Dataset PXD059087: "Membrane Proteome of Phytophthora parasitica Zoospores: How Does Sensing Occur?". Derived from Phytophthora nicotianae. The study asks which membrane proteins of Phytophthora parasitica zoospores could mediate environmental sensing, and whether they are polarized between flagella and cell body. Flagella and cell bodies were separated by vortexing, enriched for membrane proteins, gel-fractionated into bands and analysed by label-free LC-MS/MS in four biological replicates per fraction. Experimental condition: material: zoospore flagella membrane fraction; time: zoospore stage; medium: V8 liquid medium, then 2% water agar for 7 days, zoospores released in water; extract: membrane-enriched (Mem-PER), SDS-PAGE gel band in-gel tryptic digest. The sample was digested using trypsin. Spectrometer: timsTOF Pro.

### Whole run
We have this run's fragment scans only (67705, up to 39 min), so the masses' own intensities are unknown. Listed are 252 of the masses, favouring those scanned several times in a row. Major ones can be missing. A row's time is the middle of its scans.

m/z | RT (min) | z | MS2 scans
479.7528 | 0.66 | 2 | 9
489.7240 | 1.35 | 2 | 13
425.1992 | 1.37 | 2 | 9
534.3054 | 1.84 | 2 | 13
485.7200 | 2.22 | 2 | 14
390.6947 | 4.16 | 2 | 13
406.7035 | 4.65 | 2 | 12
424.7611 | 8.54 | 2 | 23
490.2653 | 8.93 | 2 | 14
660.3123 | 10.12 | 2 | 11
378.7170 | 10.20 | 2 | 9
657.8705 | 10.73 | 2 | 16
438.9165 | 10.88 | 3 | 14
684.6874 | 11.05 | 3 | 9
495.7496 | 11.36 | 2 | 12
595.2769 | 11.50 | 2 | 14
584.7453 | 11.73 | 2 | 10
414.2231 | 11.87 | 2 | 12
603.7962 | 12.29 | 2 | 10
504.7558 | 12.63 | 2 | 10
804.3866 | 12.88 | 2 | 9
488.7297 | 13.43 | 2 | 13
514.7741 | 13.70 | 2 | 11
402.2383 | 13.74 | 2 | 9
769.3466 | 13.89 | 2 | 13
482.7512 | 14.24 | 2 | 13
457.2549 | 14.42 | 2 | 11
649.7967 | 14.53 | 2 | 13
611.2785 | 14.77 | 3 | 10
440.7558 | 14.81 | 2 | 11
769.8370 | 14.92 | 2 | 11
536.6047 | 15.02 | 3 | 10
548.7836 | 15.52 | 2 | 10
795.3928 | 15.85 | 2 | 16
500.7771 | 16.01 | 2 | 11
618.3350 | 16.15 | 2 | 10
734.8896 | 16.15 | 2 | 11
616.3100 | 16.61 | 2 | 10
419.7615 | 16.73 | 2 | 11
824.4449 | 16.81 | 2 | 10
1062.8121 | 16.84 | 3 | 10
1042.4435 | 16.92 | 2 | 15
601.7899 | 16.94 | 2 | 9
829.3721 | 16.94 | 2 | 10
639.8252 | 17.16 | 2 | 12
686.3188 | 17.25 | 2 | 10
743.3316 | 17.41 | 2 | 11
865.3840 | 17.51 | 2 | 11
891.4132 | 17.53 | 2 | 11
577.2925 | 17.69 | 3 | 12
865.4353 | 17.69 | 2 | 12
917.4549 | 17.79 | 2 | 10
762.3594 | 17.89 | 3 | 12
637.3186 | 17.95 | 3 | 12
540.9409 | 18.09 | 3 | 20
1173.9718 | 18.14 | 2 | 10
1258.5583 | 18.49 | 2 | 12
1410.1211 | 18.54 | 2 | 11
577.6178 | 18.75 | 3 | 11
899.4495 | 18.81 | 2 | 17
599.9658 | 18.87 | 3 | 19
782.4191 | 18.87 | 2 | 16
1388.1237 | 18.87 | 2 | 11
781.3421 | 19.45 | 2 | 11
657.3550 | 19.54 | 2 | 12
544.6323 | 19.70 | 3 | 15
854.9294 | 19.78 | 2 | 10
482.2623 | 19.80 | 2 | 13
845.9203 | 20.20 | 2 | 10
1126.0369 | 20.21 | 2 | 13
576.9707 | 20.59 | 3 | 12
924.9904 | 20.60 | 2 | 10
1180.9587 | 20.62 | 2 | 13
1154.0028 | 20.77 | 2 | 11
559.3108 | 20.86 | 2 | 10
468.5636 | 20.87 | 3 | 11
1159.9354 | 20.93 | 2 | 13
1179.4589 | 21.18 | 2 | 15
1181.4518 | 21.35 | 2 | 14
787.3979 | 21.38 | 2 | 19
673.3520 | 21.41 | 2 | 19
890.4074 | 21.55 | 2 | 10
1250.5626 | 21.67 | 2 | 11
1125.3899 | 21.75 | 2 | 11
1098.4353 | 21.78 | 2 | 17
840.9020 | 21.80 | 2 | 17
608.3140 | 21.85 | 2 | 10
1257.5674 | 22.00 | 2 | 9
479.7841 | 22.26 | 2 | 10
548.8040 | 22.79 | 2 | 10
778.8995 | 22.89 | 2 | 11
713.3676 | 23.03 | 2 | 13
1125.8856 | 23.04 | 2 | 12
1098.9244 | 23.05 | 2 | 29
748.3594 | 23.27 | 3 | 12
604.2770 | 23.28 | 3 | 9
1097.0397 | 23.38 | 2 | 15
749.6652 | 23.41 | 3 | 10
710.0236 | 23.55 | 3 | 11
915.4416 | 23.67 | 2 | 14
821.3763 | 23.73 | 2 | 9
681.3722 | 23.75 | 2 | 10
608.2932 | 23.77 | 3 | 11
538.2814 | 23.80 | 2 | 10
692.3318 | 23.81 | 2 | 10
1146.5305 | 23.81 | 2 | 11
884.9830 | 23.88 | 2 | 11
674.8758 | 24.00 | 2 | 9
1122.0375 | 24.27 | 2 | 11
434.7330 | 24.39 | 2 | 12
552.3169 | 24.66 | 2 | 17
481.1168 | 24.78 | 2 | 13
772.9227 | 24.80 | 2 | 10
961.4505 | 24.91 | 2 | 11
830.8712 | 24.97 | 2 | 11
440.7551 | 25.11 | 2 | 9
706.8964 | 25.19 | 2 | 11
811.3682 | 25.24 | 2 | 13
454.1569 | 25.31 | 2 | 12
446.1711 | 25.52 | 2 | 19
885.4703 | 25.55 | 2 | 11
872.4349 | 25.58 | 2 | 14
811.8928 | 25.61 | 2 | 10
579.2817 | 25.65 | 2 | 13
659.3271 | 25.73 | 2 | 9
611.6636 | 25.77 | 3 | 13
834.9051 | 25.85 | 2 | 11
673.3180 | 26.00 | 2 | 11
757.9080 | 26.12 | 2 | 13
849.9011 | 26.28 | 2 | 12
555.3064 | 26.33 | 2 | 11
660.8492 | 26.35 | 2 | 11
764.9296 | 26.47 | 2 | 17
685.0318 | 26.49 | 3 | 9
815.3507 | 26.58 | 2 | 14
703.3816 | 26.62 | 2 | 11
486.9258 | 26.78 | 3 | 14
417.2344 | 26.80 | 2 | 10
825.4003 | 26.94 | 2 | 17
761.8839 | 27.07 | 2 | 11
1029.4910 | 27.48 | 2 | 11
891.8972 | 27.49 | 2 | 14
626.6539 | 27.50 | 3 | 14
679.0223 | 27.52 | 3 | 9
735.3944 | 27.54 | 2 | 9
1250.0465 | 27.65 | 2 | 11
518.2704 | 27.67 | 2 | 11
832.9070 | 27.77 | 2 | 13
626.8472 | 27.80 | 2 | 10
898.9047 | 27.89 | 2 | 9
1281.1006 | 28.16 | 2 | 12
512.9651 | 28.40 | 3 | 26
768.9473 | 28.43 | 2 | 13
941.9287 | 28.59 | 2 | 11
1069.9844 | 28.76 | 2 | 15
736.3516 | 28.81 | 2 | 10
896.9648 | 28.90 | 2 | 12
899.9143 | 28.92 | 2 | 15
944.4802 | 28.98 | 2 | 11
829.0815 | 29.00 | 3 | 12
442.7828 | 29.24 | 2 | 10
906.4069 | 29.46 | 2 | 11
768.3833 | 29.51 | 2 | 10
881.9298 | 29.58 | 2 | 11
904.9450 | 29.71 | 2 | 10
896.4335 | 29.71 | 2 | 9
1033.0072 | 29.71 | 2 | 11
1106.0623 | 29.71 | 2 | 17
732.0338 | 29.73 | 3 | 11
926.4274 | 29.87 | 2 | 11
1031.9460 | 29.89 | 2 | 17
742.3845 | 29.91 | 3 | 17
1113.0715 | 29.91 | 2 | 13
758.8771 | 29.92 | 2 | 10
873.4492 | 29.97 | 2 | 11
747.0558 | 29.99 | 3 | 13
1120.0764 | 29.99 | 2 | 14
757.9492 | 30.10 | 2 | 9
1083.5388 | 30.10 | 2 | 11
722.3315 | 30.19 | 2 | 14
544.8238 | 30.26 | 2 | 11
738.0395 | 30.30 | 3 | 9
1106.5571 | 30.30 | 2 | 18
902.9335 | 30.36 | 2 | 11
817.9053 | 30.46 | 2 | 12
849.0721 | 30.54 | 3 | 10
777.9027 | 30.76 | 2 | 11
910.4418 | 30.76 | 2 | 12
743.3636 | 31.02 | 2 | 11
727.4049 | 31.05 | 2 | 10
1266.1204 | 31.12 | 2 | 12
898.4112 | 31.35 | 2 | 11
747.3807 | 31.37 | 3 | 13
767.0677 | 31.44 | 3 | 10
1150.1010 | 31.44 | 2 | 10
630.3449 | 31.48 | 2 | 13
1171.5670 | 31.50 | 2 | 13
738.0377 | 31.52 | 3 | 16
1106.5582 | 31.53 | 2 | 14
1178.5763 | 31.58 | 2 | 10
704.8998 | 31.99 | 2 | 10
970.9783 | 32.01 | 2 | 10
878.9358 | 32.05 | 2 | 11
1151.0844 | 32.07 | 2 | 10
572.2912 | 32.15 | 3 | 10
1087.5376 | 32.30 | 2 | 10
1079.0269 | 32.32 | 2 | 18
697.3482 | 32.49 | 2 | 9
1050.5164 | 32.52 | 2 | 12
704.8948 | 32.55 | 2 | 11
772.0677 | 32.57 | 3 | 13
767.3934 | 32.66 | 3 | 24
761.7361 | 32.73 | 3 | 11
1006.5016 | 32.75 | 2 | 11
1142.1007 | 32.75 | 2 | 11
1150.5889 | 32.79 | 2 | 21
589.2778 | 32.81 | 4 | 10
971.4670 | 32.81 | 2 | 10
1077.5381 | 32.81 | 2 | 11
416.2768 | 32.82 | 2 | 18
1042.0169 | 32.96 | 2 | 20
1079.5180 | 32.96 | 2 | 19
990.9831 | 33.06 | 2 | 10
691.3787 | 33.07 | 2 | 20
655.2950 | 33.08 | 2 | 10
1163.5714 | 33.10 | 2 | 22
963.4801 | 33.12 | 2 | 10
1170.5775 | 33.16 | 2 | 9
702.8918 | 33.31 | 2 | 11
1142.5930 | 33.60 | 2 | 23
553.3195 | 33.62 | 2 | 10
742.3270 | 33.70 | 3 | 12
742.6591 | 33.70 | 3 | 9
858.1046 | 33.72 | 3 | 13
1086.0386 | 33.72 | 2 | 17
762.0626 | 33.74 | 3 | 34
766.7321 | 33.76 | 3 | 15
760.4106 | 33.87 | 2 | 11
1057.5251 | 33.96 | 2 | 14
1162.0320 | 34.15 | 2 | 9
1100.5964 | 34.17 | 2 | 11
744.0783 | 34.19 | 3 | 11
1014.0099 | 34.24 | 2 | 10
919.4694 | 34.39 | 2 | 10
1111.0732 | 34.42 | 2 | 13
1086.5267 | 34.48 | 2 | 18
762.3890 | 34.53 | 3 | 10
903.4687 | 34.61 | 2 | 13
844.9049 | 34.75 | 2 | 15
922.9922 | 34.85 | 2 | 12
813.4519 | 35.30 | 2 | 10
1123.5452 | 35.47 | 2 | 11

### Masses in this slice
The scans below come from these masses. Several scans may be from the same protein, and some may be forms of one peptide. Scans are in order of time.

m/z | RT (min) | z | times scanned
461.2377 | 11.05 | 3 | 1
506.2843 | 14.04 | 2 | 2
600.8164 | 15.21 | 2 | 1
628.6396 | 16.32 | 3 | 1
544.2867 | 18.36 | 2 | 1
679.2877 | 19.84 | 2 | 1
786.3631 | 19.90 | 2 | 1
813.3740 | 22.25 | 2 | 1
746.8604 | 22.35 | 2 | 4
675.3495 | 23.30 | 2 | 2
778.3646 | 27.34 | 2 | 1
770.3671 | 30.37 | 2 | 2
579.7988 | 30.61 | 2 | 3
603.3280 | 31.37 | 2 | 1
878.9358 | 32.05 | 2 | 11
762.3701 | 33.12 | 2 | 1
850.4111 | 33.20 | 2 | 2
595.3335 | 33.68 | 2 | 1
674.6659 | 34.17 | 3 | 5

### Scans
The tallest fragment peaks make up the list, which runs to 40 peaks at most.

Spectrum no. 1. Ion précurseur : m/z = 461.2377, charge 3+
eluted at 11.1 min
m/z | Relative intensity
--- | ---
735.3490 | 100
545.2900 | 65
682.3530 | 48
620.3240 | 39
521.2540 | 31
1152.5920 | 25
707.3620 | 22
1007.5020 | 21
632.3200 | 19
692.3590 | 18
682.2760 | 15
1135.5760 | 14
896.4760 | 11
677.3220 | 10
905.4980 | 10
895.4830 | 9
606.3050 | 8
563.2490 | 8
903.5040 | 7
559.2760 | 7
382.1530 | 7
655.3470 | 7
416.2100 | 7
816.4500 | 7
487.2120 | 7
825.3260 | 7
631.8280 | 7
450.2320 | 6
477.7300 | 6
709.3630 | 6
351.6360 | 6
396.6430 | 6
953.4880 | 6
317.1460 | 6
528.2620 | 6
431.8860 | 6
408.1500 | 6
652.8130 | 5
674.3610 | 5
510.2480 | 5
Fragment ions: 545.29 = y4, 682.35 = y5, 1152.59 = y9, 1007.50 = y8-NH3, 632.32 = y10-NH3++, 1135.58 = y9-NH3, 896.48 = y7, 631.83 = y10-H2O++, 528.26 = y4-NH3
Possible sequences:
1. TQQQTLHPSWR - medium

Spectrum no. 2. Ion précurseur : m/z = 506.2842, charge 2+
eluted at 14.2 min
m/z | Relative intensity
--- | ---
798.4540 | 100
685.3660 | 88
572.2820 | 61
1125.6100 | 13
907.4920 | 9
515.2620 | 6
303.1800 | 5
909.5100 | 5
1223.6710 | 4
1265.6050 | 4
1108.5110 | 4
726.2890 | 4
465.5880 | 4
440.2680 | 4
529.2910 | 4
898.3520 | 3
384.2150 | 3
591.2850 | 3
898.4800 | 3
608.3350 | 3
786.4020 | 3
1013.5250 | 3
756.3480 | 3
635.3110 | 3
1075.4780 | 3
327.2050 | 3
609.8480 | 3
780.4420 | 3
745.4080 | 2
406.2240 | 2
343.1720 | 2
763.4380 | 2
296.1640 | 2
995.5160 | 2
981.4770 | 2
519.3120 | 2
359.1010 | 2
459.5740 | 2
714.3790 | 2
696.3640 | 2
Fragment ions: 798.45 = y7, 685.37 = y6, 572.28 = y5, 515.26 = y4, 303.18 = y2, 327.21 = b3, 780.44 = y7-H2O
Possible sequences:
1. NVIIGPDQR - high

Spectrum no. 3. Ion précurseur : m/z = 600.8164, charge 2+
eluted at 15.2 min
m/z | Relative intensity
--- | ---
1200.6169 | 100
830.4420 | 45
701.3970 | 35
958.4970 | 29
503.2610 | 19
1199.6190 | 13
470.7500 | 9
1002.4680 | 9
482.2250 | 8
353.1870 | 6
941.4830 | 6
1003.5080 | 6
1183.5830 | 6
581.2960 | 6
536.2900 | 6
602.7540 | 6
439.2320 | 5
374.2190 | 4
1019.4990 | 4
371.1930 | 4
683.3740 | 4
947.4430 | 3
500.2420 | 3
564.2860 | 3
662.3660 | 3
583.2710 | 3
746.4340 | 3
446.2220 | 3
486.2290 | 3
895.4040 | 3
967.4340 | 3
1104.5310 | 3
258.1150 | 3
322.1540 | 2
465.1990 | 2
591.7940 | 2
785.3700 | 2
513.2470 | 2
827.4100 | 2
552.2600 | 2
Fragment ions: 830.44 = y7, 701.40 = y6, 958.50 = y8, 503.26 = y4, 470.75 = y8-H2O++, 482.23 = b4-H2O, 353.19 = b3-H2O, 941.48 = y8-NH3, 581.30 = b5-H2O, 536.29 = y9++, 374.22 = y3, 371.19 = b3, 683.37 = y6-H2O, 500.24 = b4, 486.23 = y4-NH3, 827.41 = b7
Possible sequences:
1. ELQEVVEAQR - high

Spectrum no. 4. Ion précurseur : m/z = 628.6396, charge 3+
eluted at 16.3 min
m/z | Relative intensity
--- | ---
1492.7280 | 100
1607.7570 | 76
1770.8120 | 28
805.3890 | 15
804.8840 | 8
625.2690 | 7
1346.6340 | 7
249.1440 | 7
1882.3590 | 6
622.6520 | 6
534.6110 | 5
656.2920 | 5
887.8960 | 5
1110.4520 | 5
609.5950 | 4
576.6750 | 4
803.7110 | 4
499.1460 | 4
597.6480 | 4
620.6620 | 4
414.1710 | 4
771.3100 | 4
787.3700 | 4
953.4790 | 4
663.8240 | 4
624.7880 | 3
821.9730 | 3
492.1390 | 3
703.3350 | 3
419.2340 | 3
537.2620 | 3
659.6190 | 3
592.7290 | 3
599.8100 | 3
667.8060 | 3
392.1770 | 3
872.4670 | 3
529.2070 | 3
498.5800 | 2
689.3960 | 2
Fragment ions: 1492.73 = y13, 1607.76 = y14, 1770.81 = y15, 656.29 = internal-PAEDKD, 419.23 = y7++, 392.18 = b3
Possible sequences:
1. LYDPAEDKDPDEHLVK - medium

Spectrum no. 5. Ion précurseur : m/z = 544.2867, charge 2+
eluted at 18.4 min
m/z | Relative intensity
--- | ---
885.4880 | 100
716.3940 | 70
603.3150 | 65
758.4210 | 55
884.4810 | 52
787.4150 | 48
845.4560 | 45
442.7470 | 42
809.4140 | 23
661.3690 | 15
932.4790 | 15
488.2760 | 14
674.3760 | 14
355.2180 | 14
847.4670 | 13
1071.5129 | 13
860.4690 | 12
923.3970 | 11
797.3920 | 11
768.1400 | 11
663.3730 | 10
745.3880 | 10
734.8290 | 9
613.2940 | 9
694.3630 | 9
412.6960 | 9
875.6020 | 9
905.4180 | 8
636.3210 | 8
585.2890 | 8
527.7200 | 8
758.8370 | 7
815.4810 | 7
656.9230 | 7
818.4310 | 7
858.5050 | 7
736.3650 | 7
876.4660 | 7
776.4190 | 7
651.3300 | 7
Fragment ions: -
Possible sequences: none found

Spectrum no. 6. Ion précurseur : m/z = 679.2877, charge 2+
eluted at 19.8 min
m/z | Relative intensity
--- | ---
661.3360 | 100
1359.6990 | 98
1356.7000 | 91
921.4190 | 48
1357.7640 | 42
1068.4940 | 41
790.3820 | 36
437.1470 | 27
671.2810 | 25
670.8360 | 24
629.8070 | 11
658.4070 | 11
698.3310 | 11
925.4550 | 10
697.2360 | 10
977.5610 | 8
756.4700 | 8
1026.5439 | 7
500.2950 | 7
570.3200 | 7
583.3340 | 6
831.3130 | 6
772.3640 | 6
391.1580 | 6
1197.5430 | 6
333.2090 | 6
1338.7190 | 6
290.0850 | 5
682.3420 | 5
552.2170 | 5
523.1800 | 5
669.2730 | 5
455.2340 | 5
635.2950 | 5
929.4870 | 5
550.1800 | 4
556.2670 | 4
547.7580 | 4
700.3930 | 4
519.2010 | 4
Fragment ions: 661.34 = y6, 921.42 = y8, 1068.49 = y9, 790.38 = y7, 437.15 = b3, 697.24 = b5, 772.36 = y7-H2O, 1197.54 = y10, 333.21 = y3, 290.09 = b2, 550.18 = b4-H2O
Possible sequences:
1. C[+57.0215]EFMEPC[+57.0215]ASVK - high

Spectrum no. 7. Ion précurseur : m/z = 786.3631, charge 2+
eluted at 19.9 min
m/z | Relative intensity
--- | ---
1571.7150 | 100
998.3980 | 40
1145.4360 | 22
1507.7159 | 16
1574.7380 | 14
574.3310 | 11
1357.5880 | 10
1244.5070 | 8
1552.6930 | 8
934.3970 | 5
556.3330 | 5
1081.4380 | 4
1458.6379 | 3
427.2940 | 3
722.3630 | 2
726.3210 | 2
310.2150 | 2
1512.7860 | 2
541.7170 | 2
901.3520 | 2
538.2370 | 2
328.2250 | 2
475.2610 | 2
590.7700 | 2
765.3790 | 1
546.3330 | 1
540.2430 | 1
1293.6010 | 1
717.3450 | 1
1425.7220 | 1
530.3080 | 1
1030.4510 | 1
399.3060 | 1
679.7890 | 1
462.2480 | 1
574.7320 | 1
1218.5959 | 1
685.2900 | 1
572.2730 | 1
Fragment ions: 1571.72 = precursor, 998.40 = y8, 1145.44 = y9, 574.33 = b5, 1357.59 = y11, 1244.51 = y10, 1081.44 = y9-CH4SO, 1458.64 = y12, 427.29 = b4, 310.22 = b3-H2O, 901.35 = y7, 328.23 = b3, 546.33 = a5
Possible sequences:
1. LTLVM[+15.9949]PDTM[+31.9898]SMER - low
2. LTLVM[+15.9949]PDTMSM[+31.9898]ER - very low

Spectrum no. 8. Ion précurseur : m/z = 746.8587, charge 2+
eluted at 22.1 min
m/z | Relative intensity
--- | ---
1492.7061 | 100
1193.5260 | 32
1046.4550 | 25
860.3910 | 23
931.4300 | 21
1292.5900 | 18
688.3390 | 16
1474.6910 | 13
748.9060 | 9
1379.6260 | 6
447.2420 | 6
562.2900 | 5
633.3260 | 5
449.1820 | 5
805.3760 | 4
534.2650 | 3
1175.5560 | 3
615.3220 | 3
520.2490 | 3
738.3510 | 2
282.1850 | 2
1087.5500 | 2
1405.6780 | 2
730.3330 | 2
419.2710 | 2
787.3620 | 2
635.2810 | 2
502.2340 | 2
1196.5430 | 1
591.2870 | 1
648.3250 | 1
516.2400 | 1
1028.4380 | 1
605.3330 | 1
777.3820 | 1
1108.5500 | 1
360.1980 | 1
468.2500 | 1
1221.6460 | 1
Fragment ions: 1492.71 = precursor, 1193.53 = y12, 1046.46 = y11, 860.39 = y9, 931.43 = y10, 1292.59 = y13, 688.34 = y7, 1379.63 = y14, 562.29 = b5, 633.33 = b6, 805.38 = b8, 534.27 = y5, 615.32 = b6-H2O, 738.35 = precursor-NH3++, 282.19 = b3-H2O, 787.36 = b8-H2O, 591.29 = y6, 1028.44 = y11-H2O, 605.33 = a6, 777.38 = a8, 360.20 = y3
Possible sequences:
1. ISVFDADGPGSSANR - high

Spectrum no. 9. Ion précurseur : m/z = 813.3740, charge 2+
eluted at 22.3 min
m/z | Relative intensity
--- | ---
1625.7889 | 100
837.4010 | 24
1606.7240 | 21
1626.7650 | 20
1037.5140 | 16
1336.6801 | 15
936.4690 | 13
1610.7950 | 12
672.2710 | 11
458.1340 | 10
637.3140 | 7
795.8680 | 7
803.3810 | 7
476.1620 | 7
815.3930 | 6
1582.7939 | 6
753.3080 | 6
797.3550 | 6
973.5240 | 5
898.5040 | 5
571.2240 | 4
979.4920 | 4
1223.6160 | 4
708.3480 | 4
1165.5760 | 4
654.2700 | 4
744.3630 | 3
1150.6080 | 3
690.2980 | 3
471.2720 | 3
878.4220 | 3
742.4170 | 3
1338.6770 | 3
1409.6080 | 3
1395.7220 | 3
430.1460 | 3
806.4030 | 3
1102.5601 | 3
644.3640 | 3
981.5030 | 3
Fragment ions: 837.40 = y7, 1037.51 = y9, 1336.68 = y12, 936.47 = y8, 672.27 = b6-H2O, 458.13 = b4-H2O, 637.31 = y5, 571.22 = b5-H2O, 708.35 = y6, 1150.61 = y10
Possible sequences:
1. EC[+57.0215]GELTVEATYEPK - high

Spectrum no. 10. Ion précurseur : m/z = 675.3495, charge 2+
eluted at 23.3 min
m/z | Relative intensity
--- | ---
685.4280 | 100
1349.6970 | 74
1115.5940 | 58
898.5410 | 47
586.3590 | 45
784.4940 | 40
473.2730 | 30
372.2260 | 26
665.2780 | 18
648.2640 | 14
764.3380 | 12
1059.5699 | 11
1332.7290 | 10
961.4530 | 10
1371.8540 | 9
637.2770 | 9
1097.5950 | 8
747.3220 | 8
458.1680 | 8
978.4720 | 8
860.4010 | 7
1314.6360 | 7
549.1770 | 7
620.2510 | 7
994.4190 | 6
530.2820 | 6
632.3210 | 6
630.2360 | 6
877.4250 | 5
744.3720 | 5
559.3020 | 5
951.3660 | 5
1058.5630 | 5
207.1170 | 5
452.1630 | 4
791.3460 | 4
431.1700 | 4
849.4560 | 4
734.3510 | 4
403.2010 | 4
Fragment ions: 685.43 = y7, 1349.70 = precursor, 1115.59 = y11, 898.54 = y9, 586.36 = y6, 784.49 = y8, 473.27 = y5, 372.23 = y4, 665.28 = b6, 764.34 = b7, 961.45 = b9-NH3, 637.28 = a6, 1097.60 = y11-H2O, 747.32 = b7-NH3, 978.47 = b9, 860.40 = b8-NH3, 549.18 = b5-NH3, 877.43 = b8, 1058.56 = y10, 207.12 = a2, 452.16 = b4, 431.17 = internal-GC[+57.0215]NV
Possible sequences:
1. SFGC[+57.0215]NVVLTPGAK - high

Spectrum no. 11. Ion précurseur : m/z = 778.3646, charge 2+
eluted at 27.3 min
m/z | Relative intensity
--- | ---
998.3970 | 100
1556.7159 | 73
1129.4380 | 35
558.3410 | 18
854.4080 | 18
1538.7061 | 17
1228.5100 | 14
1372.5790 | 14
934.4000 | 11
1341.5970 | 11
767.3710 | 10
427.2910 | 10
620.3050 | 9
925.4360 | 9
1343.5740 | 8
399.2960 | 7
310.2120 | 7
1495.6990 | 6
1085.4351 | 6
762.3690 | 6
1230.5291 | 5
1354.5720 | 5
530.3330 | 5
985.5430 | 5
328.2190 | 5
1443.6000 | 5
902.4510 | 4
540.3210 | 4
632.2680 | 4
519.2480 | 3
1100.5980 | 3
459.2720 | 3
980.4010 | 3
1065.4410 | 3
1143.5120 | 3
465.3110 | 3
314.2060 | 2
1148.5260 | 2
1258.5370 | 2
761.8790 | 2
Fragment ions: 998.40 = y8, 1129.44 = y9, 558.34 = b5, 1228.51 = y10, 934.40 = y8-CH4SO, 1341.60 = y11, 427.29 = b4, 399.30 = a4, 310.21 = b3-H2O, 328.22 = b3, 540.32 = b5-H2O, 980.40 = y8-H2O, 1065.44 = y9-CH4SO
Possible sequences:
1. LTLVMPDTM[+15.9949]SM[+15.9949]ER - fairly high

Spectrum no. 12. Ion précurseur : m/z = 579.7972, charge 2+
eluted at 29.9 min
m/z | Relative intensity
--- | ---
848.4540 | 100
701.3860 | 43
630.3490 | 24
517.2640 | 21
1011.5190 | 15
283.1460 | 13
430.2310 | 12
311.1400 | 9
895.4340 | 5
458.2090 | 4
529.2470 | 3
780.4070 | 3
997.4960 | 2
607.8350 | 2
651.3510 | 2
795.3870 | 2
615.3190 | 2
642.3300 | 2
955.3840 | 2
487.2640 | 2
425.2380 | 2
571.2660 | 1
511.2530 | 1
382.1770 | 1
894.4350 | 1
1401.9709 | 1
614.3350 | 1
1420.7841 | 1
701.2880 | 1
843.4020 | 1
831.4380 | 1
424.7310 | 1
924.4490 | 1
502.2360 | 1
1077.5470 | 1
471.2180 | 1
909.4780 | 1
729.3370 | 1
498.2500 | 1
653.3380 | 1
Fragment ions: 848.45 = y8, 701.39 = y7, 630.35 = y6, 517.26 = y5, 1011.52 = y9, 283.15 = a2, 430.23 = y4, 311.14 = b2, 458.21 = b3, 529.25 = b4, 642.33 = b5, 382.18 = internal-YFA, 614.34 = a5, 424.73 = y8++
Possible sequences:
1. FYFAISPGEK - high

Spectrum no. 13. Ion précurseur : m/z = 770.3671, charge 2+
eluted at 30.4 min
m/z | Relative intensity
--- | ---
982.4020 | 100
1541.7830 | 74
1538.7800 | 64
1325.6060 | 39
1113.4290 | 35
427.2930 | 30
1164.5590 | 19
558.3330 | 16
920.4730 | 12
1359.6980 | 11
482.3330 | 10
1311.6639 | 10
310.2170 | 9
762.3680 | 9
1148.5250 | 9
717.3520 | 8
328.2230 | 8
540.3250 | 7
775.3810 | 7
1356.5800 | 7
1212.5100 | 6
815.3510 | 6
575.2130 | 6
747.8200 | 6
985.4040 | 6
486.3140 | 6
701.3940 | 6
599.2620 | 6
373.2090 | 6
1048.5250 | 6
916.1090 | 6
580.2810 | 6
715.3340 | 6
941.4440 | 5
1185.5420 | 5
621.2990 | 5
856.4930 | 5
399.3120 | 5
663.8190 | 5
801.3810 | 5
Relative to scan 11, this peptide measures about 15.99 Da lighter. The peaks in common include that scan's b3, b4 and b5. Moved by the same mass: scan 11's y8 to 982.40, y9 to 1113.43, y10 to 1212.51, y11 to 1325.61.
Fragment ions: 982.40 = y8, 1325.61 = y11, 1113.43 = y9, 427.29 = b4, 558.33 = b5, 310.22 = b3-H2O, 328.22 = b3, 540.33 = b5-H2O, 1212.51 = y10
Possible sequences:
1. LTLVMPDTM[+15.9949]SMER - low
2. LTLVMPDTMSM[+15.9949]ER - very low

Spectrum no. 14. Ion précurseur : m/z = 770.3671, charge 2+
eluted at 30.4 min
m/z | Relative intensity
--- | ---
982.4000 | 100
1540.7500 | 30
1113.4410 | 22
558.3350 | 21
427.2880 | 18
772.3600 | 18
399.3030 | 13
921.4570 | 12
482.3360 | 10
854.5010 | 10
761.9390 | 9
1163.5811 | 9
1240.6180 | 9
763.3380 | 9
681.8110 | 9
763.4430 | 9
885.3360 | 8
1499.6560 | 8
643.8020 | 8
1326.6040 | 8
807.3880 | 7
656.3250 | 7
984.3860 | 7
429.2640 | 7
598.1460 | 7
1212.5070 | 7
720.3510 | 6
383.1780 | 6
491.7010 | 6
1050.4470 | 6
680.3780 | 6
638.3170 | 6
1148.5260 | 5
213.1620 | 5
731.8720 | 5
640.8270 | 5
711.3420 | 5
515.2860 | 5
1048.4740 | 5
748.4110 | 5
Against scan 11, this peptide measures about 15.99 Da lighter. The peaks in common include that scan's b4 and b5. Shifted by that mass: that scan's y8 to 982.40, y9 to 1113.44, y10 to 1212.51.
Fragment ions: 982.40 = y8, 1113.44 = y9, 558.34 = b5, 427.29 = b4, 885.34 = y7, 1212.51 = y10, 491.70 = y8++
Possible sequences:
1. LTLVMPDTM[+15.9949]SMER - low
2. LTLVMPDTMSM[+15.9949]ER - low

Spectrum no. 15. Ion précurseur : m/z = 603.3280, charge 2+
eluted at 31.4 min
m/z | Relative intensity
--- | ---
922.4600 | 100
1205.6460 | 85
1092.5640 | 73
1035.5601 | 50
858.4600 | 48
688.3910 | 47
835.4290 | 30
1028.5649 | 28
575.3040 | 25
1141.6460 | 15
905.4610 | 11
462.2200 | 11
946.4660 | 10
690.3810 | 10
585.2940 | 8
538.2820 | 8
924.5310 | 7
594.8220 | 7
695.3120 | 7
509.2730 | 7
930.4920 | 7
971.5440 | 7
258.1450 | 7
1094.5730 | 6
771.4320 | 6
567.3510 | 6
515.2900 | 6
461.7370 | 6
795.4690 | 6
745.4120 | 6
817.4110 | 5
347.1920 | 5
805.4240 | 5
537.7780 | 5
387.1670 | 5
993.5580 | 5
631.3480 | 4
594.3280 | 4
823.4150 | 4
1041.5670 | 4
Fragment ions: 922.46 = y8, 1205.65 = precursor, 1092.56 = y10, 858.46 = y8-CH4SO, 688.39 = y6, 835.43 = y7, 1028.56 = y10-CH4SO, 575.30 = y5, 462.22 = y4, 594.82 = precursor-NH3++, 509.27 = y9-H2O++, 930.49 = b9, 971.54 = y9-CH4SO, 258.15 = y2-H2O, 567.35 = b6-CH4SO, 461.74 = y8++, 817.41 = y7-H2O, 347.19 = y3, 537.78 = y10-H2O++, 631.35 = b6, 594.33 = precursor-H2O++
Possible sequences:
1. IGLSM[+15.9949]ILDAEK - high

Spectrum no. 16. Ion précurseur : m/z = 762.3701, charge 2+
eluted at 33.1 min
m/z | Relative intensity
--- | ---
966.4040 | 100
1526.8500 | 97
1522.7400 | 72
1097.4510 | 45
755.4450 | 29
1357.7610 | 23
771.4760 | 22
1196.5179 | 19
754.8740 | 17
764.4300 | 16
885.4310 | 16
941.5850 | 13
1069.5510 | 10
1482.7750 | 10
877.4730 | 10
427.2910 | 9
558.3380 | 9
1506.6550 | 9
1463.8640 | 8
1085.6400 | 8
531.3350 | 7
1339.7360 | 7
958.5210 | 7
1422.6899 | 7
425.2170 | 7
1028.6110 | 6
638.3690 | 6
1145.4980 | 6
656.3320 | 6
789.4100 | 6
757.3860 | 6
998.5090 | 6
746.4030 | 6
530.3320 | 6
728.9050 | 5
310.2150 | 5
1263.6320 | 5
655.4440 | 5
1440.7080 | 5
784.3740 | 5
Compared with scan 11, this peptide measures about 31.99 Da lighter. Shared peaks include scan 11's b4 and b5. Moved by the same mass: that scan's y8 to 966.40, y9 to 1097.45, y10 to 1196.52.
Fragment ions: 966.40 = y8, 1097.45 = y9, 1196.52 = y10, 427.29 = b4, 558.34 = b5, 310.22 = b3-H2O
Possible sequences:
1. LTLVMPDTMSMER - fairly high

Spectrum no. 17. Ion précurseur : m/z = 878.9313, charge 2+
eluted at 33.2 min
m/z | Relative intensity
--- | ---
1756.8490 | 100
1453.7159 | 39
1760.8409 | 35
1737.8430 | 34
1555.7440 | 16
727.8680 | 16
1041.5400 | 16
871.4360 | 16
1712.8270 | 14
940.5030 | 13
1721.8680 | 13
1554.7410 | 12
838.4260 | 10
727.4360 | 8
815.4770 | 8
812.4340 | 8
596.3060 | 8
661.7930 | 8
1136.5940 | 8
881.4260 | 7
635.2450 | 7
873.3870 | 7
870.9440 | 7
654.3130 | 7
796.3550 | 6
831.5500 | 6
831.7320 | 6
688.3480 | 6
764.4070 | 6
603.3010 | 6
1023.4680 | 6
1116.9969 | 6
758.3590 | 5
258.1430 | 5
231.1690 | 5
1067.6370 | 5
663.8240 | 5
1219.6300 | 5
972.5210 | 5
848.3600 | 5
Fragment ions: 1756.85 = precursor, 1453.72 = y12, 1041.54 = y9, 812.43 = y7
Possible sequences:
1. TTTPEWTQNFTFGVK - fairly high

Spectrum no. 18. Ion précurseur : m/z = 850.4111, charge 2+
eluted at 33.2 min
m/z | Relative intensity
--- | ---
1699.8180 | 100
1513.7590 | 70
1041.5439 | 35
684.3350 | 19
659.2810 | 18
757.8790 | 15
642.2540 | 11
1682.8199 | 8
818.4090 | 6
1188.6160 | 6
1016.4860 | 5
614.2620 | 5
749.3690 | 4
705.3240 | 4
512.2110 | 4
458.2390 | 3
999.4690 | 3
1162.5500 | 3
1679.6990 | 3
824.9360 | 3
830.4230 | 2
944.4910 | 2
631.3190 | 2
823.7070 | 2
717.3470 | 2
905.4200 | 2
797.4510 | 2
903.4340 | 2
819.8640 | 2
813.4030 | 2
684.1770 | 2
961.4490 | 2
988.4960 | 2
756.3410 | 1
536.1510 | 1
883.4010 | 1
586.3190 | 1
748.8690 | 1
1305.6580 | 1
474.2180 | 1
Fragment ions: 1699.82 = precursor, 1513.76 = y13, 1041.54 = y9, 684.34 = y6, 659.28 = b6, 642.25 = b6-NH3, 1188.62 = y10, 1016.49 = b9, 512.21 = b5, 458.24 = y4, 999.47 = b9-NH3, 944.49 = y8, 813.40 = y14-NH3++, 988.50 = a9, 756.34 = b7, 748.87 = y13-NH3++
Possible sequences:
1. GEPNNFPFLPEPADR - fairly high

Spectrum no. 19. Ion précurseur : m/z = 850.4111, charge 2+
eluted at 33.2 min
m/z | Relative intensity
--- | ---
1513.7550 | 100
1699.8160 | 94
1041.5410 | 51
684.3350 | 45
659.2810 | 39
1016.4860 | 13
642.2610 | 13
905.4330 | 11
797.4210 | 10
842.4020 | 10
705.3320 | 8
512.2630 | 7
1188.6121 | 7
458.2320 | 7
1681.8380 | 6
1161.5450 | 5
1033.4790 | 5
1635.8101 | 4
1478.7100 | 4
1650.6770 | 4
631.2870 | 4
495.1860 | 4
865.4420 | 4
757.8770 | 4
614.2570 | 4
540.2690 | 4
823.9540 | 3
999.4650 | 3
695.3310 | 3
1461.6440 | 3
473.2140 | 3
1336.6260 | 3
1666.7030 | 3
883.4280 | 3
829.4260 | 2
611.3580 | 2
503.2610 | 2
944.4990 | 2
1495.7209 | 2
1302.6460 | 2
Same precursor as scan 18 and at about the same time. Recurring here: scan 18's b6, b9, y4, y6, y8, y9, y10 and y13.
Fragment ions: 1513.76 = y13, 1699.82 = precursor, 1041.54 = y9, 684.34 = y6, 659.28 = b6, 1016.49 = b9, 642.26 = b6-NH3, 797.42 = y7, 512.26 = y9-H2O++, 1188.61 = y10, 458.23 = y4, 631.29 = a6, 495.19 = b5-NH3, 999.47 = b9-NH3, 473.21 = internal-PNNF, 944.50 = y8, 1495.72 = y13-H2O, 1302.65 = y11
Possible sequences:
1. GEPNNFPFLPEPADR - high

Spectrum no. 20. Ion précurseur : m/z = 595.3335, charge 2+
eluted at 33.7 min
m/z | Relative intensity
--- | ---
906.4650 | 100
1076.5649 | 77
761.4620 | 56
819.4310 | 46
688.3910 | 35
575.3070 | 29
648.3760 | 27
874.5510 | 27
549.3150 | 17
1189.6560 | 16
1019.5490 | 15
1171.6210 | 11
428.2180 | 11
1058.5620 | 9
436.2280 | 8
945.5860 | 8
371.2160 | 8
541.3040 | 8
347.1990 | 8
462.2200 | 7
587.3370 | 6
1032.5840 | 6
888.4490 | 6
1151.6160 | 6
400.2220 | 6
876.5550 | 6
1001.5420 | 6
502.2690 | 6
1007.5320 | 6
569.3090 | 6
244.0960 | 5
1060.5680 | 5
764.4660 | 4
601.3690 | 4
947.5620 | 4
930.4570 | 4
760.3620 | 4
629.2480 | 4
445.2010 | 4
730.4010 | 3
Relative to scan 15, this peptide measures about 15.99 Da lighter. The peaks in common include that scan's y4, y5 and y6. Shifted by that mass: that scan's y7 to 819.43, y8 to 906.47, y10 to 1076.56.
Fragment ions: 906.47 = y8, 1076.56 = y10, 819.43 = y7, 688.39 = y6, 575.31 = y5, 1189.66 = precursor, 1019.55 = y9, 1058.56 = y10-H2O, 462.22 = y4, 888.45 = y8-H2O, 1001.54 = y9-H2O, 502.27 = b5
Possible sequences:
1. IGLSMILDAEK - high
Further peaks fit a co-eluting peptide: AGDALLVLSAMK, 2+, precursor 594.84. Ions: 244.10 = b3, 428.22 = b5, 436.23 = y4, 541.30 = b6, 648.38 = y6, 761.46 = y7, 874.55 = y8, 945.59 = y9

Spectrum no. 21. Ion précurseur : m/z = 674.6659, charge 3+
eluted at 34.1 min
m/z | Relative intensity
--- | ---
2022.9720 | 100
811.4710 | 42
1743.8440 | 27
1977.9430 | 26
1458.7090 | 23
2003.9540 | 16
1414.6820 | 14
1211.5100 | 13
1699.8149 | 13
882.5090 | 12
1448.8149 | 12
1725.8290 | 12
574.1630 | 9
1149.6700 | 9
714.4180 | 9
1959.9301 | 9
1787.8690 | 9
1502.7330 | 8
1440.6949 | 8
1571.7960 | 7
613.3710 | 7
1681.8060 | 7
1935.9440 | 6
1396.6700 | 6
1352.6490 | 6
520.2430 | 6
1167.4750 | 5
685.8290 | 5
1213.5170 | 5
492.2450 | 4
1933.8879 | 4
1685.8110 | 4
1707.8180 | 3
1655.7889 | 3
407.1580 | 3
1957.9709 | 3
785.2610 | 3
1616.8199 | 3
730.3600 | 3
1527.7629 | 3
Fragment ions: -
Possible sequences: unknown

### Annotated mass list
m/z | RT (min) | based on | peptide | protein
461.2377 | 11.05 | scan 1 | TQQQTLHPSWR (uncertain) | C2 domain-containing protein (W2JWY2), if the peptide is right
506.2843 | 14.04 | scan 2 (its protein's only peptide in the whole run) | NVIIGPDQR | Probable pectate lyase F (A0A0W8CVH4) (rests on one peptide)
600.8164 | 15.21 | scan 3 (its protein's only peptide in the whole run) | ELQEVVEAQR | GPI inositol-deacylase (A0A0W8DSE8) (rests on one peptide)
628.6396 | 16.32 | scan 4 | LYDPAEDKDPDEHLVK (uncertain) | C2 domain-containing protein (W2JWY2), if the peptide is right
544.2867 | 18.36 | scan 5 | unknown | -
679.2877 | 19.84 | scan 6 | C[+57.0215]EFMEPC[+57.0215]ASVK | cysteine synthase (A0A0W8C8V7)
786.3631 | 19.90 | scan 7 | LTLVM[+15.9949]PDTM[+31.9898]SMER (site uncertain) | cysteine synthase (A0A0W8C8V7)
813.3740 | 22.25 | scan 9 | EC[+57.0215]GELTVEATYEPK | C2 domain-containing protein (W2JWY2)
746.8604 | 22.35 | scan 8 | ISVFDADGPGSSANR | C2 domain-containing protein (W2JWY2)
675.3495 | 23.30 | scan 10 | SFGC[+57.0215]NVVLTPGAK | cysteine synthase (A0A0W8C8V7)
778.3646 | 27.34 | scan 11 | LTLVMPDTM[+15.9949]SM[+15.9949]ER | cysteine synthase (A0A0W8C8V7)
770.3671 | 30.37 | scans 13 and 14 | LTLVMPDTM[+15.9949]SMER (site uncertain) | cysteine synthase (A0A0W8C8V7)
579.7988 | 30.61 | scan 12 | FYFAISPGEK | C2 domain-containing protein (W2JWY2)
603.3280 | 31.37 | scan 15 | IGLSM[+15.9949]ILDAEK | cysteine synthase (A0A0W8C8V7)
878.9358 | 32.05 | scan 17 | TTTPEWTQNFTFGVK | C2 domain-containing protein (W2JWY2)
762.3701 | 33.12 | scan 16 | LTLVMPDTMSMER | cysteine synthase (A0A0W8C8V7)
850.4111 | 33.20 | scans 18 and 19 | GEPNNFPFLPEPADR | C2 domain-containing protein (W2JWY2)
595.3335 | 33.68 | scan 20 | IGLSMILDAEK | cysteine synthase (A0A0W8C8V7)
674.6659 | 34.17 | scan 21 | unknown | -

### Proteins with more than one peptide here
- Scans 6, 7, 10, 11, 13, 14, 15, 16 and 20: 4 peptides of cysteine synthase (AM587_10000281, A0A0W8C8V7). These scans cover residues 53-63, 66-76, 109-121 and 127-139 of its 341 residues.
- Scans 8, 9, 12, 17, 18 and 19: 5 peptides of C2 domain-containing protein (L916_00443, W2JWY2). These scans cover residues 87-101, 153-166, 292-301, 545-559 and 1883-1897 of its 2009 residues. Scans 1 and 4 may belong here too.